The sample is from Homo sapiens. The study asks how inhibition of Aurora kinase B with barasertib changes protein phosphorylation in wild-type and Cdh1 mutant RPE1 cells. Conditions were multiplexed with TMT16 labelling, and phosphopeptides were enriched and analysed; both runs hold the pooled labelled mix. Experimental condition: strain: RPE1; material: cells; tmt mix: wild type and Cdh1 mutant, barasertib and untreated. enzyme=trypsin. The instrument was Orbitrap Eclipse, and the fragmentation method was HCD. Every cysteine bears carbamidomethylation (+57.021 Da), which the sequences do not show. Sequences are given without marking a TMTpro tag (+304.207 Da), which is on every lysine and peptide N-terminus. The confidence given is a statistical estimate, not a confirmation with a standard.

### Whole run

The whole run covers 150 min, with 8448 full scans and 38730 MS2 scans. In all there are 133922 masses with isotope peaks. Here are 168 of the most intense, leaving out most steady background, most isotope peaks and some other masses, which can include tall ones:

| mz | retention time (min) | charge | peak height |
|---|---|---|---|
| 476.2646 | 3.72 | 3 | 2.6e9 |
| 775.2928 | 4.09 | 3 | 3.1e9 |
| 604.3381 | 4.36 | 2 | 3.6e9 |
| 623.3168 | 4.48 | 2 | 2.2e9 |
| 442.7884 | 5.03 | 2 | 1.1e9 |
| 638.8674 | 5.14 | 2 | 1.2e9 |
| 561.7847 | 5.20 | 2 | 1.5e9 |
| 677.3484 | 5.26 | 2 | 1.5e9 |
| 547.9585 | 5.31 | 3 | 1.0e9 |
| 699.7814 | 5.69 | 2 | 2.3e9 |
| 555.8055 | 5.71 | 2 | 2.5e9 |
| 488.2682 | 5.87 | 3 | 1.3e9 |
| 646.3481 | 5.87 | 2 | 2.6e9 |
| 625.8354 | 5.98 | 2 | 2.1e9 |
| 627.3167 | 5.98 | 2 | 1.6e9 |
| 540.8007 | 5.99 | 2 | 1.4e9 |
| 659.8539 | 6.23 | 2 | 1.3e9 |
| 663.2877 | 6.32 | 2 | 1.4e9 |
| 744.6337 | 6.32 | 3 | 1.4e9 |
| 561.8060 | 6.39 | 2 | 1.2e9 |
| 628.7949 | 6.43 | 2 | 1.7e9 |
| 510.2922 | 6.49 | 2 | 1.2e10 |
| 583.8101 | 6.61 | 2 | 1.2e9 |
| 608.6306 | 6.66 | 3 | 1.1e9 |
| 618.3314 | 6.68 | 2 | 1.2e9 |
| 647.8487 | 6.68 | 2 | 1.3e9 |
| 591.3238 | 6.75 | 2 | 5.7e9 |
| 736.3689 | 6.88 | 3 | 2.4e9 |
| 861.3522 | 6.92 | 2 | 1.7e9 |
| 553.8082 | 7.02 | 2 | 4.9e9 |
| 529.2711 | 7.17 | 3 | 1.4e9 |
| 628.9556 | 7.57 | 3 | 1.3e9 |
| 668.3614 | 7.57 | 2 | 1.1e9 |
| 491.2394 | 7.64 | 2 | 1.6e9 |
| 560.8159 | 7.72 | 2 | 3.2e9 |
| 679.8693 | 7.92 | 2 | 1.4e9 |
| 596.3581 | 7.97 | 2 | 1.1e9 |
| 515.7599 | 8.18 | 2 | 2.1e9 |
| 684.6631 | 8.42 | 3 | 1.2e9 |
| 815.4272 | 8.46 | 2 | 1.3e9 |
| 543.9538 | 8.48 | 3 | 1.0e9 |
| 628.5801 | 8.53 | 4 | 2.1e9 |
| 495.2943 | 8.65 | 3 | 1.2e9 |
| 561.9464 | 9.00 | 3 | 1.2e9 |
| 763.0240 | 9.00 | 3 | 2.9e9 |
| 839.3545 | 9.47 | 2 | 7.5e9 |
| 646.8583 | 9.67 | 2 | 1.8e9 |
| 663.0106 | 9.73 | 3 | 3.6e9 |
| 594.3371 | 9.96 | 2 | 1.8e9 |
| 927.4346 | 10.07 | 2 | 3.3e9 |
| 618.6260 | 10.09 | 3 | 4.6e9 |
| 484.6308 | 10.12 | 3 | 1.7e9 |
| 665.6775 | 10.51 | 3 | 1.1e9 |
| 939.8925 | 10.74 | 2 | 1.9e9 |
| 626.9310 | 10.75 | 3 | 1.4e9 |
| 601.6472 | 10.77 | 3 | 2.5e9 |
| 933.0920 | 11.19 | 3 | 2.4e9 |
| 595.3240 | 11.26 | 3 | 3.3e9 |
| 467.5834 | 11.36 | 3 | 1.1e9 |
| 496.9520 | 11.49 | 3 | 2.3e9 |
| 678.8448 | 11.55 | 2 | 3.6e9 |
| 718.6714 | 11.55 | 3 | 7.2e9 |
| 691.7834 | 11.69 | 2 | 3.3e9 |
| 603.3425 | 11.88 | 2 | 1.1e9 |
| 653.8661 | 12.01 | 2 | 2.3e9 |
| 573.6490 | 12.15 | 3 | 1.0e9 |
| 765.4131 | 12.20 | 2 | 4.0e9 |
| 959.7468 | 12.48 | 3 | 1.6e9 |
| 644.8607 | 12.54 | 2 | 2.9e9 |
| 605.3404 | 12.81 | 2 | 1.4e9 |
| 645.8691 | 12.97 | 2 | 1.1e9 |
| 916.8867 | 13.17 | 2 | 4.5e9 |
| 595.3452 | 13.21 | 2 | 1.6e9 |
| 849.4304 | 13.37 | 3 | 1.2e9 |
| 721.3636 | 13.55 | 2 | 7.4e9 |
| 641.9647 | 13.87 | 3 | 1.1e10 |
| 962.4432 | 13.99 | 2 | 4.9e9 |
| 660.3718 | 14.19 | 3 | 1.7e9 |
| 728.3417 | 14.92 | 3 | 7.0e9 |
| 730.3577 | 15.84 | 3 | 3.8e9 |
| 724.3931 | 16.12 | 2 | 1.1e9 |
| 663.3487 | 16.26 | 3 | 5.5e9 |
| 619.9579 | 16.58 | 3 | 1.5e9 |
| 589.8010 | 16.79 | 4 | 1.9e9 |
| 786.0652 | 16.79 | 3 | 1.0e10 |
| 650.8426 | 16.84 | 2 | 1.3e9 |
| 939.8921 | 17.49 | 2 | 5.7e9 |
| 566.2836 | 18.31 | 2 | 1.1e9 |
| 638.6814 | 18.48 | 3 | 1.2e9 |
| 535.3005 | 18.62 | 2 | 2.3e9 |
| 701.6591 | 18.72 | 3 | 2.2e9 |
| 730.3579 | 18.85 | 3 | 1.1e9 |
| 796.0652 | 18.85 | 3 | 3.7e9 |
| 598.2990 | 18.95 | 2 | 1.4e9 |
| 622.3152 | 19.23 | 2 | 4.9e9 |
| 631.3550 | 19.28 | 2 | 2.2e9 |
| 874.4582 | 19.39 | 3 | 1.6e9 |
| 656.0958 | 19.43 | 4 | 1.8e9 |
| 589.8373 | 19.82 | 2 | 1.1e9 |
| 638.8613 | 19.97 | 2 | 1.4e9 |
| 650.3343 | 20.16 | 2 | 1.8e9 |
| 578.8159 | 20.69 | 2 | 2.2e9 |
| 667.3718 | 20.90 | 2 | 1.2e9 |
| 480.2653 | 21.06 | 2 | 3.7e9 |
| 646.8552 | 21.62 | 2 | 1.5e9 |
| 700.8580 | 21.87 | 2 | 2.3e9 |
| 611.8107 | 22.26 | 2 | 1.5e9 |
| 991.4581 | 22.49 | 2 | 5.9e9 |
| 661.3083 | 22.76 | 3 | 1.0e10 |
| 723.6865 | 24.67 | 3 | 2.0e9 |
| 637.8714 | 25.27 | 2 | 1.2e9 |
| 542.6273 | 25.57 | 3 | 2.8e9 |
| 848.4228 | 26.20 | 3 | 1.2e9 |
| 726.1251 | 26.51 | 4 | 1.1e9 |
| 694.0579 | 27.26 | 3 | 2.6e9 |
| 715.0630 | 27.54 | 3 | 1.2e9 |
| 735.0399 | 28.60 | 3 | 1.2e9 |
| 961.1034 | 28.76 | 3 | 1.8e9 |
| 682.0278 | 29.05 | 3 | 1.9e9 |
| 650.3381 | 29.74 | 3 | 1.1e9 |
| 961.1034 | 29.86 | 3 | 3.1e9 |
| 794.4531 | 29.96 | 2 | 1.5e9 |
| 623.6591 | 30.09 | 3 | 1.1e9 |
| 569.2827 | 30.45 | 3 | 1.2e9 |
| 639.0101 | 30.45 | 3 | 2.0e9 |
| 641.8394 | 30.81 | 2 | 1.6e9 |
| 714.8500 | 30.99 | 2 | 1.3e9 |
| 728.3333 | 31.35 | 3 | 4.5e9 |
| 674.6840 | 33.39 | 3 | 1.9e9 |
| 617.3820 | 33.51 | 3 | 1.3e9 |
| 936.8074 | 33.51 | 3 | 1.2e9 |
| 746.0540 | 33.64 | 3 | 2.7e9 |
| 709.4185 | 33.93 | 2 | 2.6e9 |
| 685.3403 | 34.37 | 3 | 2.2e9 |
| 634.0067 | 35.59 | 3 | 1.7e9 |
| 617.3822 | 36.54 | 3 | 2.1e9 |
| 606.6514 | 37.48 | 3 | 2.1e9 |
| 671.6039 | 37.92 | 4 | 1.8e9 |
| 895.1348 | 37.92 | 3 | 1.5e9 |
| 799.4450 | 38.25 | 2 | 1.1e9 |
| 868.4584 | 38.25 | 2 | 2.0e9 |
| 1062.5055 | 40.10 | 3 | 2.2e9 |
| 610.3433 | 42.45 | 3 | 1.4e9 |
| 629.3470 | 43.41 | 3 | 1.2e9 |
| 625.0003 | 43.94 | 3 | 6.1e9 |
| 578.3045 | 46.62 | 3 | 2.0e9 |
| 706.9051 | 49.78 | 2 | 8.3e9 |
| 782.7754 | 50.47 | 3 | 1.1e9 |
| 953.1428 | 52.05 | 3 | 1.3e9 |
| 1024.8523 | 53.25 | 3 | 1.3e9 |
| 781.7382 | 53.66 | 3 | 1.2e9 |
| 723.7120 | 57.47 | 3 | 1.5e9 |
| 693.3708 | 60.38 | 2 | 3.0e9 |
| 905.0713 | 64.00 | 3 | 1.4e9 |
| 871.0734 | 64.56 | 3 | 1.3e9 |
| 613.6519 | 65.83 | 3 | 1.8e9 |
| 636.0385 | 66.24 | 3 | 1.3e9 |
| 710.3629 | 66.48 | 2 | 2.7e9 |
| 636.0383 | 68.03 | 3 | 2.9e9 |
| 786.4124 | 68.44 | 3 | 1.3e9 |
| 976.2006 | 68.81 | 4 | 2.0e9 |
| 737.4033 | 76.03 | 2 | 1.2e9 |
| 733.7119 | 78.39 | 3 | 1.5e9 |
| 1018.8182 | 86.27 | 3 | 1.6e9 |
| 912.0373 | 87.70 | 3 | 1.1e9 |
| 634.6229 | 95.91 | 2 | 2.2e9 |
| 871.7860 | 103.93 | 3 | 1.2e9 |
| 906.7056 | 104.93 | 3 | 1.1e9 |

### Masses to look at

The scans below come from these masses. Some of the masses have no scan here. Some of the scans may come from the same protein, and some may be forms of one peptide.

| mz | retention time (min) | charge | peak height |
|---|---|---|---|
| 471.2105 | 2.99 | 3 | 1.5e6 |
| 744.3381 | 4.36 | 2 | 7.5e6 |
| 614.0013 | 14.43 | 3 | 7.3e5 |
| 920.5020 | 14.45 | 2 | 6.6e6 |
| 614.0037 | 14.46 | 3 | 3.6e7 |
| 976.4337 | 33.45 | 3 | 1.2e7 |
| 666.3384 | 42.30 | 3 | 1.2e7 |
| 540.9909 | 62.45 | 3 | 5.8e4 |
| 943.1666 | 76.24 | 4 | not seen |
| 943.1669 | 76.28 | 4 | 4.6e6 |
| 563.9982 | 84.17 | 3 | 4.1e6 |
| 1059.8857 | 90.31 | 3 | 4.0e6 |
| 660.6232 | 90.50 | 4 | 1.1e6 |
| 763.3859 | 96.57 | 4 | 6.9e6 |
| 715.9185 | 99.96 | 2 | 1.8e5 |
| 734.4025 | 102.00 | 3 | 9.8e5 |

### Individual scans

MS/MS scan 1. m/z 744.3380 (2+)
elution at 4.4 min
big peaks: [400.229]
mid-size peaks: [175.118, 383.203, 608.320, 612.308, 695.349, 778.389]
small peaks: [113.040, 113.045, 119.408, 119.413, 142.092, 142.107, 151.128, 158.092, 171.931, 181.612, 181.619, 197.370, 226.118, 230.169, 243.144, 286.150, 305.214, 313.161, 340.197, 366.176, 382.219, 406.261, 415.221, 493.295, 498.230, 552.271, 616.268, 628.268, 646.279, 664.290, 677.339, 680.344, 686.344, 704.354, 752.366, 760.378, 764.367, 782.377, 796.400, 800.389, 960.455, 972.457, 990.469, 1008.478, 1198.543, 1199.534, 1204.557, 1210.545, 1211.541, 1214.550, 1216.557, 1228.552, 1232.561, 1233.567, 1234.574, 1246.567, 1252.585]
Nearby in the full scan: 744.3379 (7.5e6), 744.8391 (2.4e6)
Possible peptides: {"TSDST[Phospho]PDPQR": "95%"}
From: Nuclear pore complex protein Nup98-Nup96 (NUP98, P52948)
Ions assigned: 175.118 [y1 +R], 400.229 [y3 +PQ], 612.308 [y5 +PD], 406.261 [b1 +T], 493.295 [b2 +S], 608.320 [b3 +D], 695.349 [b4 +S], 158.092 [y1-17], 286.150 [y2-17], 382.219 [y3-18], 383.203 [y3-17], 498.230 [y4-17], 782.377 [y7-98], 677.339 [b4-18], 778.389 [b5-98], 990.469 [b7-98], 226.118 [int. PQ], 305.214 [intact tag]

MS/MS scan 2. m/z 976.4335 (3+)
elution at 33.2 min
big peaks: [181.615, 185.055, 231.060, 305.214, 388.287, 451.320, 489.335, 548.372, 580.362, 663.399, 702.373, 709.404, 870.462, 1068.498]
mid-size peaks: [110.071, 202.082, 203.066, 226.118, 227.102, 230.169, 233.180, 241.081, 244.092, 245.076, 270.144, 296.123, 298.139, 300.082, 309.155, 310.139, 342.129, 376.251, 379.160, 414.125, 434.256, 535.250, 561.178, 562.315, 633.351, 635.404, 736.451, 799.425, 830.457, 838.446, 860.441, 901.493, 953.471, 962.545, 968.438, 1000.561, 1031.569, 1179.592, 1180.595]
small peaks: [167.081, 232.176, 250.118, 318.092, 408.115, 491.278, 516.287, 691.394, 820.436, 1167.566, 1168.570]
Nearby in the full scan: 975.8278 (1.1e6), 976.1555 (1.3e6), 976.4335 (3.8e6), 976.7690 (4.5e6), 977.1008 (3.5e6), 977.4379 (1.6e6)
Possible peptides: {"EGAAS[Phospho]PAPET[Phospho]PQPTS[Phospho]PETSPK": "85%", "EGAAS[Phospho]PAPETPQPT[Phospho]S[Phospho]PETSPK": "10%"}
Positional isomers that this scan does not fully resolve.
From: Coiled-coil domain-containing protein 9 (CCDC9, Q9Y3X0)
Ions assigned, assuming the first: 451.320 [y1 +K], 548.372 [y2 +P], 635.404 [y3 +S], 736.451 [y4 +T], 962.545 [y6 +PE], 434.256 [b1 +E], 491.278 [b2 +G], 562.315 [b3 +A], 633.351 [b4 +A], 968.438 [b7 +S[Phospho]PA], 1031.569 [y7-98], 516.287 [y7-98^2], 702.373 [b5-98], 799.425 [b6-98], 870.462 [b7-98], 298.139 [int. APE], 408.115 [int. PET[Phospho]], 305.214 [intact tag]

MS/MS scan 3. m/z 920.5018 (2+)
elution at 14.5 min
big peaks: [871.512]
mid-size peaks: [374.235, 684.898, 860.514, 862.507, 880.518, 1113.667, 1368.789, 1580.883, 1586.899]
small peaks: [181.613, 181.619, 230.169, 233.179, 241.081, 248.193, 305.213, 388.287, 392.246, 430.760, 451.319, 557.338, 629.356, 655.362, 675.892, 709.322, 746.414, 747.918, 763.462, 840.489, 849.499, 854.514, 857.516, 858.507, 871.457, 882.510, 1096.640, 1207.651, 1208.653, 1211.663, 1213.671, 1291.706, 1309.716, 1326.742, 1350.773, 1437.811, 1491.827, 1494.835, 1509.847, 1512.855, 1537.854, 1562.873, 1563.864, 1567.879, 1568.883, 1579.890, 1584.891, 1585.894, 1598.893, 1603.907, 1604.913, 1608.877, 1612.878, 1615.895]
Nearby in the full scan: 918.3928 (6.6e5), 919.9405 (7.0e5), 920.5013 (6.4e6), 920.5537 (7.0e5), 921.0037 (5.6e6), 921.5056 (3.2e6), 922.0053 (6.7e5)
Possible peptides: {"S[Phospho]PGTPRPPGASK": "90%"}
From: Coiled-coil domain-containing protein 9 (CCDC9, Q9Y3X0)
Ions assigned: 451.319 [y1 +K], 763.462 [y5], 860.514 [y6 +P], 430.760 [y6^2], 1113.667 [y8 +PR], 557.338 [y8^2], 1368.789 [y11 +PGT], 684.898 [y11^2], 1096.640 [y8-17], 1350.773 [y11-18], 675.892 [y11-18^2], 629.356 [b4-98], 709.322 [b4-18], 882.510 [b6-98], 1291.706 [b11-98], 871.512 [precursor-98^2], 305.213 [intact tag]

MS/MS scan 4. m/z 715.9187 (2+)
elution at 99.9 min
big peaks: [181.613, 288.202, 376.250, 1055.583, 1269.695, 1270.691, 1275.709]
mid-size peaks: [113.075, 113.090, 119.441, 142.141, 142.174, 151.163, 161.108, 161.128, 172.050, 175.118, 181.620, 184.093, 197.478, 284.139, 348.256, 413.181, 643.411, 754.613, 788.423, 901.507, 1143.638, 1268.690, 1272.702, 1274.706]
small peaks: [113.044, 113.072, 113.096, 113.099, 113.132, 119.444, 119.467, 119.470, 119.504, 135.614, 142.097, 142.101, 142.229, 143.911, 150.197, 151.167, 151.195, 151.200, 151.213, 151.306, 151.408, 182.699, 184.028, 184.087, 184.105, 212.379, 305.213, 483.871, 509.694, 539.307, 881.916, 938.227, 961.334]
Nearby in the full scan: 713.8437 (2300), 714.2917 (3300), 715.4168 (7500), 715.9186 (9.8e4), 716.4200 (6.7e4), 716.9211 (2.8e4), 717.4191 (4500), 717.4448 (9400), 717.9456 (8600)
Possible peptides: {"APWELLELR": "99%"}
From: Tyrosine--tRNA ligase, cytoplasmic (YARS1, P54577)
Ions assigned: 175.118 [y1 +R], 288.202 [y2 +L], 643.411 [y5 +LLE], 1055.583 [y8 +PWE], 376.250 [b1 +A], 788.423 [b4 +PWE], 901.507 [b5 +L], 1143.638 [b7 +LE], 348.256 [a1], 413.181 [int. PWE], 305.213 [intact tag]

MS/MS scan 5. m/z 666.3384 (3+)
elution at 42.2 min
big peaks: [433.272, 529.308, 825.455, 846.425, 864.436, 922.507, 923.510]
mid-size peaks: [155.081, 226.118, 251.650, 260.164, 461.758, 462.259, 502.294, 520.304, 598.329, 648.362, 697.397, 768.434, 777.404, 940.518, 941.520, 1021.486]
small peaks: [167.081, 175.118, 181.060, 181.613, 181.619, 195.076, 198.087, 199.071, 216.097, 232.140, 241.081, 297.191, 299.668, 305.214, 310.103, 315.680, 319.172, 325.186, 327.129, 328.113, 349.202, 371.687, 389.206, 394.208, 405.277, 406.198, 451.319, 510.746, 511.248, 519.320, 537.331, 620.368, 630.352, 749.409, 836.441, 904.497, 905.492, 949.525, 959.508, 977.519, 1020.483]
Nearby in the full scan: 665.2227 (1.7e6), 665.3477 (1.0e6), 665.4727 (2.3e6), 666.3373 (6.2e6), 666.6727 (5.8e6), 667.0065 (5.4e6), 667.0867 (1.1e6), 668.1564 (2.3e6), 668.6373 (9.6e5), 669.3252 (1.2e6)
Possible peptides: {"QSQESLPGAVS[Phospho]PLSGR": "99%"}
From: Ankyrin repeat domain-containing protein 34A (ANKRD34A, Q69YU3)
Ions assigned: 175.118 [y1 +R], 232.140 [y2 +G], 319.172 [y3 +S], 529.308 [y5 +PL], 1020.483 [y10], 510.746 [y10^2], 433.272 [b1 +Q], 520.304 [b2 +S], 648.362 [b3 +Q], 777.404 [b4 +E], 864.436 [b5 +S], 977.519 [b6 +L], 598.329 [y6-98], 299.668 [y6-98^2], 697.397 [y7-98], 349.202 [y7-98^2], 768.434 [y8-98], 825.455 [y9-98], 922.507 [y10-98], 461.758 [y10-98^2], 502.294 [b2-18], 630.352 [b3-18], 846.425 [b5-18], 959.508 [b6-18], 405.277 [a1], 620.368 [a3], 749.409 [a4], 836.441 [a5], 949.525 [a6], 155.081 [int. PG], 198.087 [int. SQ-18], 216.097 [int. SQ], 226.118 [int. PGA], 325.186 [int. PGAV], 305.214 [intact tag], 462.259 [y10-98^2 M+1], 511.248 [y10^2 M+1], 923.510 [y10-98 M+1]

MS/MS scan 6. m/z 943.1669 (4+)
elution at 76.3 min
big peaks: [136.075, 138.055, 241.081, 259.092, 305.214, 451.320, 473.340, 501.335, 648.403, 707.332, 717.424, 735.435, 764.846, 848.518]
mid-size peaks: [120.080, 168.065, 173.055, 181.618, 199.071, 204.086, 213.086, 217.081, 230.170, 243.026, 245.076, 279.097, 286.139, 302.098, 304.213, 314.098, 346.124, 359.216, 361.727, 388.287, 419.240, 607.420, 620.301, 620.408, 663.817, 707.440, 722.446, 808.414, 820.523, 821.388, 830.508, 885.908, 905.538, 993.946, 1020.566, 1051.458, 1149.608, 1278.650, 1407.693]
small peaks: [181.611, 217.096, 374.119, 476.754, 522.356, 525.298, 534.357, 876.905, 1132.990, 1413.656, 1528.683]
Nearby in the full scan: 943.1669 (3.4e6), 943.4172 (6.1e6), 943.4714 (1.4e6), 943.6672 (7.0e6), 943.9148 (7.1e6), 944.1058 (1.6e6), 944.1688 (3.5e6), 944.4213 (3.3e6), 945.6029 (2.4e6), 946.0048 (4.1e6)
Possible peptides: {"PVFSIGDEEEYDTDEIDSSS[Phospho]MSDDDRK": "55%", "PVFSIGDEEEYDTDEIDSSSMS[Phospho]DDDRK": "35%", "PVFSIGDEEEYDTDEIDSS[Phospho]SMSDDDRK": "5%"}
Positional isomers that this scan does not fully resolve.
From: TBC1 domain family member 23 (TBC1D23, Q9NUY8)
Ions assigned, assuming the first: 451.320 [y1 +K], 607.420 [y2 +R], 304.213 [y2^2], 722.446 [y3 +D], 361.727 [y3^2], 419.240 [y4^2 +D], 476.754 [y5^2 +D], 501.335 [b2 +PV], 648.403 [b3 +F], 735.435 [b4 +S], 848.518 [b5 +I], 905.538 [b6 +G], 1020.566 [b7 +D], 1149.608 [b8 +E], 1278.650 [b9 +E], 1407.693 [b10 +E], 620.301 [y8-98^2], 663.817 [y9-98^2], 1413.656 [y10-98], 707.332 [y10-98^2], 1528.683 [y11-98], 764.846 [y11-98^2], 821.388 [y12-98^2], 885.908 [y13-98^2], 993.946 [y15-98^2], 1051.458 [y16-98^2], 1132.990 [y17-98^2], 717.424 [b4-18], 830.508 [b5-18], 473.340 [a2], 620.408 [a3], 707.440 [a4], 820.523 [a5], 173.055 [int. GD], 199.071 [int. DT-18], 217.081 [int. DT], 241.081 [int. EE-18], 245.076 [int. DE], 259.092 [int. EE], 279.097 [int. YD], 286.139 [int. IGD], 302.098 [int. GDE], 346.124 [int. TDE], 374.119 [int. DEE], 120.080 [immonium F], 136.075 [immonium Y], 305.214 [intact tag]

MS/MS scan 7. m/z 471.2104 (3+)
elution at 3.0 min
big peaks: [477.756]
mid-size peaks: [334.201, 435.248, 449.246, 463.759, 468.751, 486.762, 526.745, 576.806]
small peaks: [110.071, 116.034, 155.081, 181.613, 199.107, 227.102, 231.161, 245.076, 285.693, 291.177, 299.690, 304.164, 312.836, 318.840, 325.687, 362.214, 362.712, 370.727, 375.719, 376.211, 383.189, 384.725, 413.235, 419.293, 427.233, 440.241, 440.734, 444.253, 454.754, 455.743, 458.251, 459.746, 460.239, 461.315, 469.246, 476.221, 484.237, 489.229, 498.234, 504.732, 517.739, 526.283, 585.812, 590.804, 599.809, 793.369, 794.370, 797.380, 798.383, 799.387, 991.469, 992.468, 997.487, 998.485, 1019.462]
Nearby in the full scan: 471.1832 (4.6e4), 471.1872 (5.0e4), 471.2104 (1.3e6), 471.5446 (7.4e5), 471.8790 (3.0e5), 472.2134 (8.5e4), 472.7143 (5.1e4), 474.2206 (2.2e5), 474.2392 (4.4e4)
Possible peptides: {"RHS[Phospho]TEGPED": "98%"}
From: Ankyrin repeat domain-containing protein 34A (ANKRD34A, Q69YU3)
Ions assigned: 461.315 [b1 +R], 231.161 [b1^2], 299.690 [b2^2 +H], 383.189 [b3^2 +S[Phospho]], 498.234 [b5^2 +TE], 526.745 [b6^2 +G], 116.034 [y1-18], 245.076 [y2-18], 291.177 [b2-17^2], 334.201 [b3-98^2], 384.725 [b4-98^2], 449.246 [b5-98^2], 489.229 [b5-18^2], 477.756 [b6-98^2], 517.739 [b6-18^2], 526.283 [b7-98^2], 590.804 [b8-98^2], 155.081 [int. GP], 199.107 [int. PE-28], 227.102 [int. PE], 110.071 [immonium H]

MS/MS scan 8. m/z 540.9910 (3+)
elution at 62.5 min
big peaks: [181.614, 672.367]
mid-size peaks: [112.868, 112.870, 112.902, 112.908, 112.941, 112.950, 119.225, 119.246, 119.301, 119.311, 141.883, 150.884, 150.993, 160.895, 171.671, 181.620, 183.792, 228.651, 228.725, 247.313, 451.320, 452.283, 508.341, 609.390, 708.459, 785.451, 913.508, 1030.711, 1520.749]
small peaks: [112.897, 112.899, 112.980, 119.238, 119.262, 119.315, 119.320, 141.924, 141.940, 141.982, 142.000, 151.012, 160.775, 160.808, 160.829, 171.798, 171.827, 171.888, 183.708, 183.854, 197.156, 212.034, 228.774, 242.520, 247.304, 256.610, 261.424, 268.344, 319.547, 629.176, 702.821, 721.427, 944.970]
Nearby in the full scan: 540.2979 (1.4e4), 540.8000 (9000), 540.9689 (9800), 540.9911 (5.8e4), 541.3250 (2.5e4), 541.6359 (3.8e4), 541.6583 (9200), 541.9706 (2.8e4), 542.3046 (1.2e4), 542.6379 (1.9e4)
Possible peptides: {"FYGLQVTGK": "99%"}
From: Matrix metalloproteinase-14 (MMP14, P50281)
Ions assigned: 451.320 [y1 +K], 508.341 [y2 +G], 609.390 [y3 +T], 708.459 [y4 +V], 452.283 [b1 +F], 672.367 [b3 +YG], 785.451 [b4 +L], 913.508 [b5 +Q]

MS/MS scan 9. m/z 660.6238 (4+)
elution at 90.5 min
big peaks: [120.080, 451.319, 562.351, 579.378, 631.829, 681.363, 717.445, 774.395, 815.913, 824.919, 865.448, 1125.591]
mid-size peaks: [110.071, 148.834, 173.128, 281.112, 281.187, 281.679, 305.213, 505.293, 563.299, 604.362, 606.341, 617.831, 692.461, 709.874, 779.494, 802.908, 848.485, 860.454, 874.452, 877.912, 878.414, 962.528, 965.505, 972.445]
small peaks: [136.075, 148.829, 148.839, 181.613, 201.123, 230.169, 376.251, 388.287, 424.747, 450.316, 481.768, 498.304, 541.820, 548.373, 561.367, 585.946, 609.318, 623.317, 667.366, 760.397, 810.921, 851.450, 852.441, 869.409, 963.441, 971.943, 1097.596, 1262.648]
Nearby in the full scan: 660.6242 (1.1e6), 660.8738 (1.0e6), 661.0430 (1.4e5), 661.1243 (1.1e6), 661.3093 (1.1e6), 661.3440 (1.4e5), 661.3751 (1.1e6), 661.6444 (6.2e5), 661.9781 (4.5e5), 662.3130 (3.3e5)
Possible peptides: {"AEVIMNYHVGETVLSLQK": "99%"}
From: Splicing factor 3B subunit 3 (SF3B3, Q15393)
Ions assigned: 451.319 [y1 +K], 579.378 [y2 +Q], 692.461 [y3 +L], 779.494 [y4 +S], 376.251 [b1 +A], 505.293 [b2 +E], 604.362 [b3 +V], 717.445 [b4 +I], 848.485 [b5 +M], 962.528 [b6 +N], 1125.591 [b7 +Y], 1262.648 [b8 +H], 631.829 [b8^2], 681.363 [b9^2 +V], 709.874 [b10^2 +G], 774.395 [b11^2 +E], 824.919 [b12^2 +T], 874.452 [b13^2 +V], 561.367 [y2-18], 562.351 [y2-17], 281.679 [y2-17^2], 623.317 [b8-17^2], 815.913 [b12-18^2], 865.448 [b13-18^2], 965.505 [b15-18^2], 1097.596 [a7], 173.128 [int. TV-28], 201.123 [int. TV], 110.071 [immonium H], 136.075 [immonium Y], 305.213 [intact tag]

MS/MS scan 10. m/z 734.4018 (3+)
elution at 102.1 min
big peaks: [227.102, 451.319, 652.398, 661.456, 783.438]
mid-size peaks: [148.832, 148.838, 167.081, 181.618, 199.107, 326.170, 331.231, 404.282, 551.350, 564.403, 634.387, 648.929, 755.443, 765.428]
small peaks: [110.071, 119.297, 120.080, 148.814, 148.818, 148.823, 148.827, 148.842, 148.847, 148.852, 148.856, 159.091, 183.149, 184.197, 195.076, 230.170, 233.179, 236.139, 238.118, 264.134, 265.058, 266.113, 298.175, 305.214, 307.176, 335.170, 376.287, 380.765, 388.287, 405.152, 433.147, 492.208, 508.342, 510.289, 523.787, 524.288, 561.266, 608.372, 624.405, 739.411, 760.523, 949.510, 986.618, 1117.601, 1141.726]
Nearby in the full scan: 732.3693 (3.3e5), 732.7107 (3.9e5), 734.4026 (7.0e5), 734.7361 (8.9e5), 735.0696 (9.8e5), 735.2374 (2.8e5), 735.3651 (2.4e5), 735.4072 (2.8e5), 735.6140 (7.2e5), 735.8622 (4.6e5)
Possible peptides: {"VFTMPS[Phospho]PAPEVPLK": "99%"}
From: Nuclear pore complex protein Nup98-Nup96 (NUP98, P52948)
Ions assigned: 451.319 [y1 +K], 564.403 [y2 +L], 661.456 [y3 +P], 331.231 [y3^2], 760.523 [y4 +V], 380.765 [y4^2], 986.618 [y6 +PE], 404.282 [b1 +V], 551.350 [b2 +F], 652.398 [b3 +T], 783.438 [b4 +M], 634.387 [b3-18], 765.428 [b4-18], 949.510 [b6-98], 1117.601 [b8-98], 376.287 [a1], 624.405 [a3], 755.443 [a4], 199.107 [int. PE-28], 227.102 [int. PE], 265.058 [int. PS[Phospho]], 326.170 [int. PEV], 433.147 [int. PS[Phospho]PA], 120.080 [immonium F], 305.214 [intact tag]

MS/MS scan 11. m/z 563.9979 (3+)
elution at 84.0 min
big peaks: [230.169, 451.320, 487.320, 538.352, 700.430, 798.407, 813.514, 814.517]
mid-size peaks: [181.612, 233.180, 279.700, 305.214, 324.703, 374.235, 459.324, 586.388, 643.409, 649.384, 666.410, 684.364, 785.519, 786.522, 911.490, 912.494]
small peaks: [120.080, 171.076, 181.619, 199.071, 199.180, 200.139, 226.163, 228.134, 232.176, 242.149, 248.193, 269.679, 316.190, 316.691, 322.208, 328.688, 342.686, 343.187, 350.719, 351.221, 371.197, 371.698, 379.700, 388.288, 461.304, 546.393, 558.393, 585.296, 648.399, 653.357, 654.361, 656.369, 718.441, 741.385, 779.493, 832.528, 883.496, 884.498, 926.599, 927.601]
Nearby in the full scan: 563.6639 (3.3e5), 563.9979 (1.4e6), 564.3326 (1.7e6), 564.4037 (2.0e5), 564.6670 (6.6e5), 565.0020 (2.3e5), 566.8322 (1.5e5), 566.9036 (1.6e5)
Possible peptides: {"S[Phospho]LVGGLLQSK": "99%"}
From: Nuclear pore complex protein Nup98-Nup96 (NUP98, P52948)
Ions assigned: 451.320 [y1 +K], 226.163 [y1^2], 538.352 [y2 +S], 269.679 [y2^2], 666.410 [y3 +Q], 779.493 [y4 +L], 585.296 [b2 +S[Phospho]L], 684.364 [b3 +V], 741.385 [b4 +G], 798.407 [b5 +G], 911.490 [b6 +L], 648.399 [y3-18], 649.384 [y3-17], 324.703 [y3-18^2], 487.320 [b2-98], 586.388 [b3-98], 643.409 [b4-98], 700.430 [b5-98], 813.514 [b6-98], 926.599 [b7-98], 656.369 [a3], 883.496 [a6], 228.134 [int. GGL], 242.149 [int. LQ], 305.214 [intact tag], 814.517 [b6-98 M+1]

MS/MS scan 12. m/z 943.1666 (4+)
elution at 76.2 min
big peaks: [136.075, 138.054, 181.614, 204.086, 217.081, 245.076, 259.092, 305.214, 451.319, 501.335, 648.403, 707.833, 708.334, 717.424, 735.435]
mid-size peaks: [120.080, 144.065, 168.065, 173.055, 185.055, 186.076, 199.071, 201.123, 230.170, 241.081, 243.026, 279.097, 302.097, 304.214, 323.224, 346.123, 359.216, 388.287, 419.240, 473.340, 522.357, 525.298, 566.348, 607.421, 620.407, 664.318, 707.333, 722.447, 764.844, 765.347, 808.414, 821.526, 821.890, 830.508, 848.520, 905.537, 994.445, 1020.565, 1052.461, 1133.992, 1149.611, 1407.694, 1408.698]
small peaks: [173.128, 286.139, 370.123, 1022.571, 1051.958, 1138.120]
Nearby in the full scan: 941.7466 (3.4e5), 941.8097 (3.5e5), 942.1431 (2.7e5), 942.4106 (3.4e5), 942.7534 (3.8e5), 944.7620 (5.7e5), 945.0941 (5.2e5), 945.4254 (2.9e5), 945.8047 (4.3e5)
Possible peptides: {"PVFSIGDEEEYDTDEIDS[Phospho]SSMSDDDRK": "40%", "PVFSIGDEEEYDTDEIDSS[Phospho]SMSDDDRK": "25%", "PVFSIGDEEEYDTDEIDSSS[Phospho]MSDDDRK": "15%", "PVFSIGDEEEYDTDEIDSSSMS[Phospho]DDDRK": "15%"}
Positional isomers that this scan does not fully resolve.
From: TBC1 domain family member 23 (TBC1D23, Q9NUY8)
Ions assigned, assuming the first: 451.319 [y1 +K], 607.421 [y2 +R], 304.214 [y2^2], 722.447 [y3 +D], 419.240 [y4^2 +D], 501.335 [b2 +PV], 648.403 [b3 +F], 735.435 [b4 +S], 848.520 [b5 +I], 905.537 [b6 +G], 1020.565 [b7 +D], 1149.611 [b8 +E], 1407.694 [b10 +EE], 707.333 [y10-98^2], 764.844 [y11-98^2], 717.424 [b4-18], 830.508 [b5-18], 473.340 [a2], 620.407 [a3], 173.055 [int. GD], 173.128 [int. SI-28], 199.071 [int. DT-18], 201.123 [int. SI], 217.081 [int. DT], 241.081 [int. EE-18], 245.076 [int. DE], 259.092 [int. EE], 279.097 [int. YD], 286.139 [int. IGD], 302.097 [int. GDE], 346.123 [int. TDE], 120.080 [immonium F], 136.075 [immonium Y], 305.214 [intact tag], 765.347 [y11-98^2 M+1], 1408.698 [b10 M+1]

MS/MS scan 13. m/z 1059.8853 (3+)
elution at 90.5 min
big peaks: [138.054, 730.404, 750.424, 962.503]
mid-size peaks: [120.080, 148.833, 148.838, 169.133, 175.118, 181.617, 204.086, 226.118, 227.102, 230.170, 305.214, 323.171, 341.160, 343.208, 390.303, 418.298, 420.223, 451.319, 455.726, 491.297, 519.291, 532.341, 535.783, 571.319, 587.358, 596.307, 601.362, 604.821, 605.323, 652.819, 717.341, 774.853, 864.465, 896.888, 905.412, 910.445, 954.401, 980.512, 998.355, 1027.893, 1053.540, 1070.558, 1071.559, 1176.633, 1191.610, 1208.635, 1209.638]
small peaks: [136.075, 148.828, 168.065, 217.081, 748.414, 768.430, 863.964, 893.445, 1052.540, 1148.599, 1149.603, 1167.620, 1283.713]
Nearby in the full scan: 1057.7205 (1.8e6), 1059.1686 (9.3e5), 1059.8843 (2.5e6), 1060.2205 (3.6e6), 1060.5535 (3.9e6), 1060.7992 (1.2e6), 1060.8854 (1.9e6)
Possible peptides: {"LNS[Phospho]EPWGLVAPPQPVPPTEGRPGIER": "90%"}
From: Ankyrin repeat domain-containing protein 34A (ANKRD34A, Q69YU3)
Ions assigned: 175.118 [y1 +R], 571.319 [y5], 1208.635 [y11], 604.821 [y11^2], 863.964 [y16^2], 418.298 [b1 +L], 532.341 [b2 +N], 1191.610 [y11-17], 596.307 [y11-17^2], 601.362 [b3-98], 730.404 [b4-98], 1070.558 [b7-98], 390.303 [a1], 323.171 [int. PPQ], 341.160 [int. PWG], 420.223 [int. PPQP], 519.291 [int. PPQPV], 305.214 [intact tag], 605.323 [y11^2 M+1], 1071.559 [b7-98 M+1], 1209.638 [y11 M+1]

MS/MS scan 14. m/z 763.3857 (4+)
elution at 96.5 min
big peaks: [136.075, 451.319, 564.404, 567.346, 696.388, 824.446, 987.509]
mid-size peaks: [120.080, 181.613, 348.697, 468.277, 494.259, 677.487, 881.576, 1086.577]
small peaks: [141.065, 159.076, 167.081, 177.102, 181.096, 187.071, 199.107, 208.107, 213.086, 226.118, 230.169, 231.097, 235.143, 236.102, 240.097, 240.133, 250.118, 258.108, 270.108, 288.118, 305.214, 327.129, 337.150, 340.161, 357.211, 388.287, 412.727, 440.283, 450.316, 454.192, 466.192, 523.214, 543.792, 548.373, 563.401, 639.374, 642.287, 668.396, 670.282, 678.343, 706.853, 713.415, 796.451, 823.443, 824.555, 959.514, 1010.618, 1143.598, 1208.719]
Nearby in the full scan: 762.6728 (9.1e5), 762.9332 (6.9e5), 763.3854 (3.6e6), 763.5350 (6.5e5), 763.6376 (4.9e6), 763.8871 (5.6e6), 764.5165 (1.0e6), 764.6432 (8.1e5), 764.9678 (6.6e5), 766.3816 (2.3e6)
Possible peptides: unknown

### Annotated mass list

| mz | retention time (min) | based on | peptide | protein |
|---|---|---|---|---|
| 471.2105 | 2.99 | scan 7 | RHS[Phospho]TEGPED | ANKRD34A |
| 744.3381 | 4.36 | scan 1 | TSDST[Phospho]PDPQR | NUP98 |
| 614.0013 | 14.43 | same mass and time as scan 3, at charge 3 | S[Phospho]PGTPRPPGASK | CCDC9 |
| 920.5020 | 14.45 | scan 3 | S[Phospho]PGTPRPPGASK | CCDC9 |
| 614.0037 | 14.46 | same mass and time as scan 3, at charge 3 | S[Phospho]PGTPRPPGASK | CCDC9 |
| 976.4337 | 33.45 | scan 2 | EGAAS[Phospho]PAPET[Phospho]PQPTS[Phospho]PETSPK (site uncertain) | CCDC9 |
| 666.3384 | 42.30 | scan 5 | QSQESLPGAVS[Phospho]PLSGR | ANKRD34A |
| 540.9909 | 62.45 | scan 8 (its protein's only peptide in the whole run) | FYGLQVTGK | MMP14 (rests on one peptide) |
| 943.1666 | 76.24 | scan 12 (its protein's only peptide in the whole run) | PVFSIGDEEEYDTDEIDS[Phospho]SSMSDDDRK (site uncertain) | TBC1D23 (rests on one peptide) |
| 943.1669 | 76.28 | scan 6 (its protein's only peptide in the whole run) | PVFSIGDEEEYDTDEIDSSS[Phospho]MSDDDRK (site uncertain) | TBC1D23 (rests on one peptide) |
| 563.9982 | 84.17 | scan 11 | S[Phospho]LVGGLLQSK | NUP98 |
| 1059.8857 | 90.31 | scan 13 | LNS[Phospho]EPWGLVAPPQPVPPTEGRPGIER | ANKRD34A |
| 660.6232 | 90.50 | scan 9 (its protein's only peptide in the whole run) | AEVIMNYHVGETVLSLQK | SF3B3 (rests on one peptide) |
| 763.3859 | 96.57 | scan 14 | unknown | - |
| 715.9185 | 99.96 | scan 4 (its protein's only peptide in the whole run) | APWELLELR | YARS1 (rests on one peptide) |
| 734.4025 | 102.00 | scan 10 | VFTMPS[Phospho]PAPEVPLK | NUP98 |

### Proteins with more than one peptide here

- Scans 1, 10 and 11: 3 peptides of Nuclear pore complex protein Nup98-Nup96 (NUP98, P52948). These scans cover residues 1043-1052, 1094-1107 and 1768-1777 of its 1817 residues.
- Scans 2 and 3: 2 peptides of Coiled-coil domain-containing protein 9 (CCDC9, Q9Y3X0). These scans cover residues 80-91 and 372-392 of its 531 residues.
- Scans 5, 7 and 13: 3 peptides of Ankyrin repeat domain-containing protein 34A (ANKRD34A, Q69YU3). These scans cover residues 245-270, 289-297 and 382-397 of its 496 residues.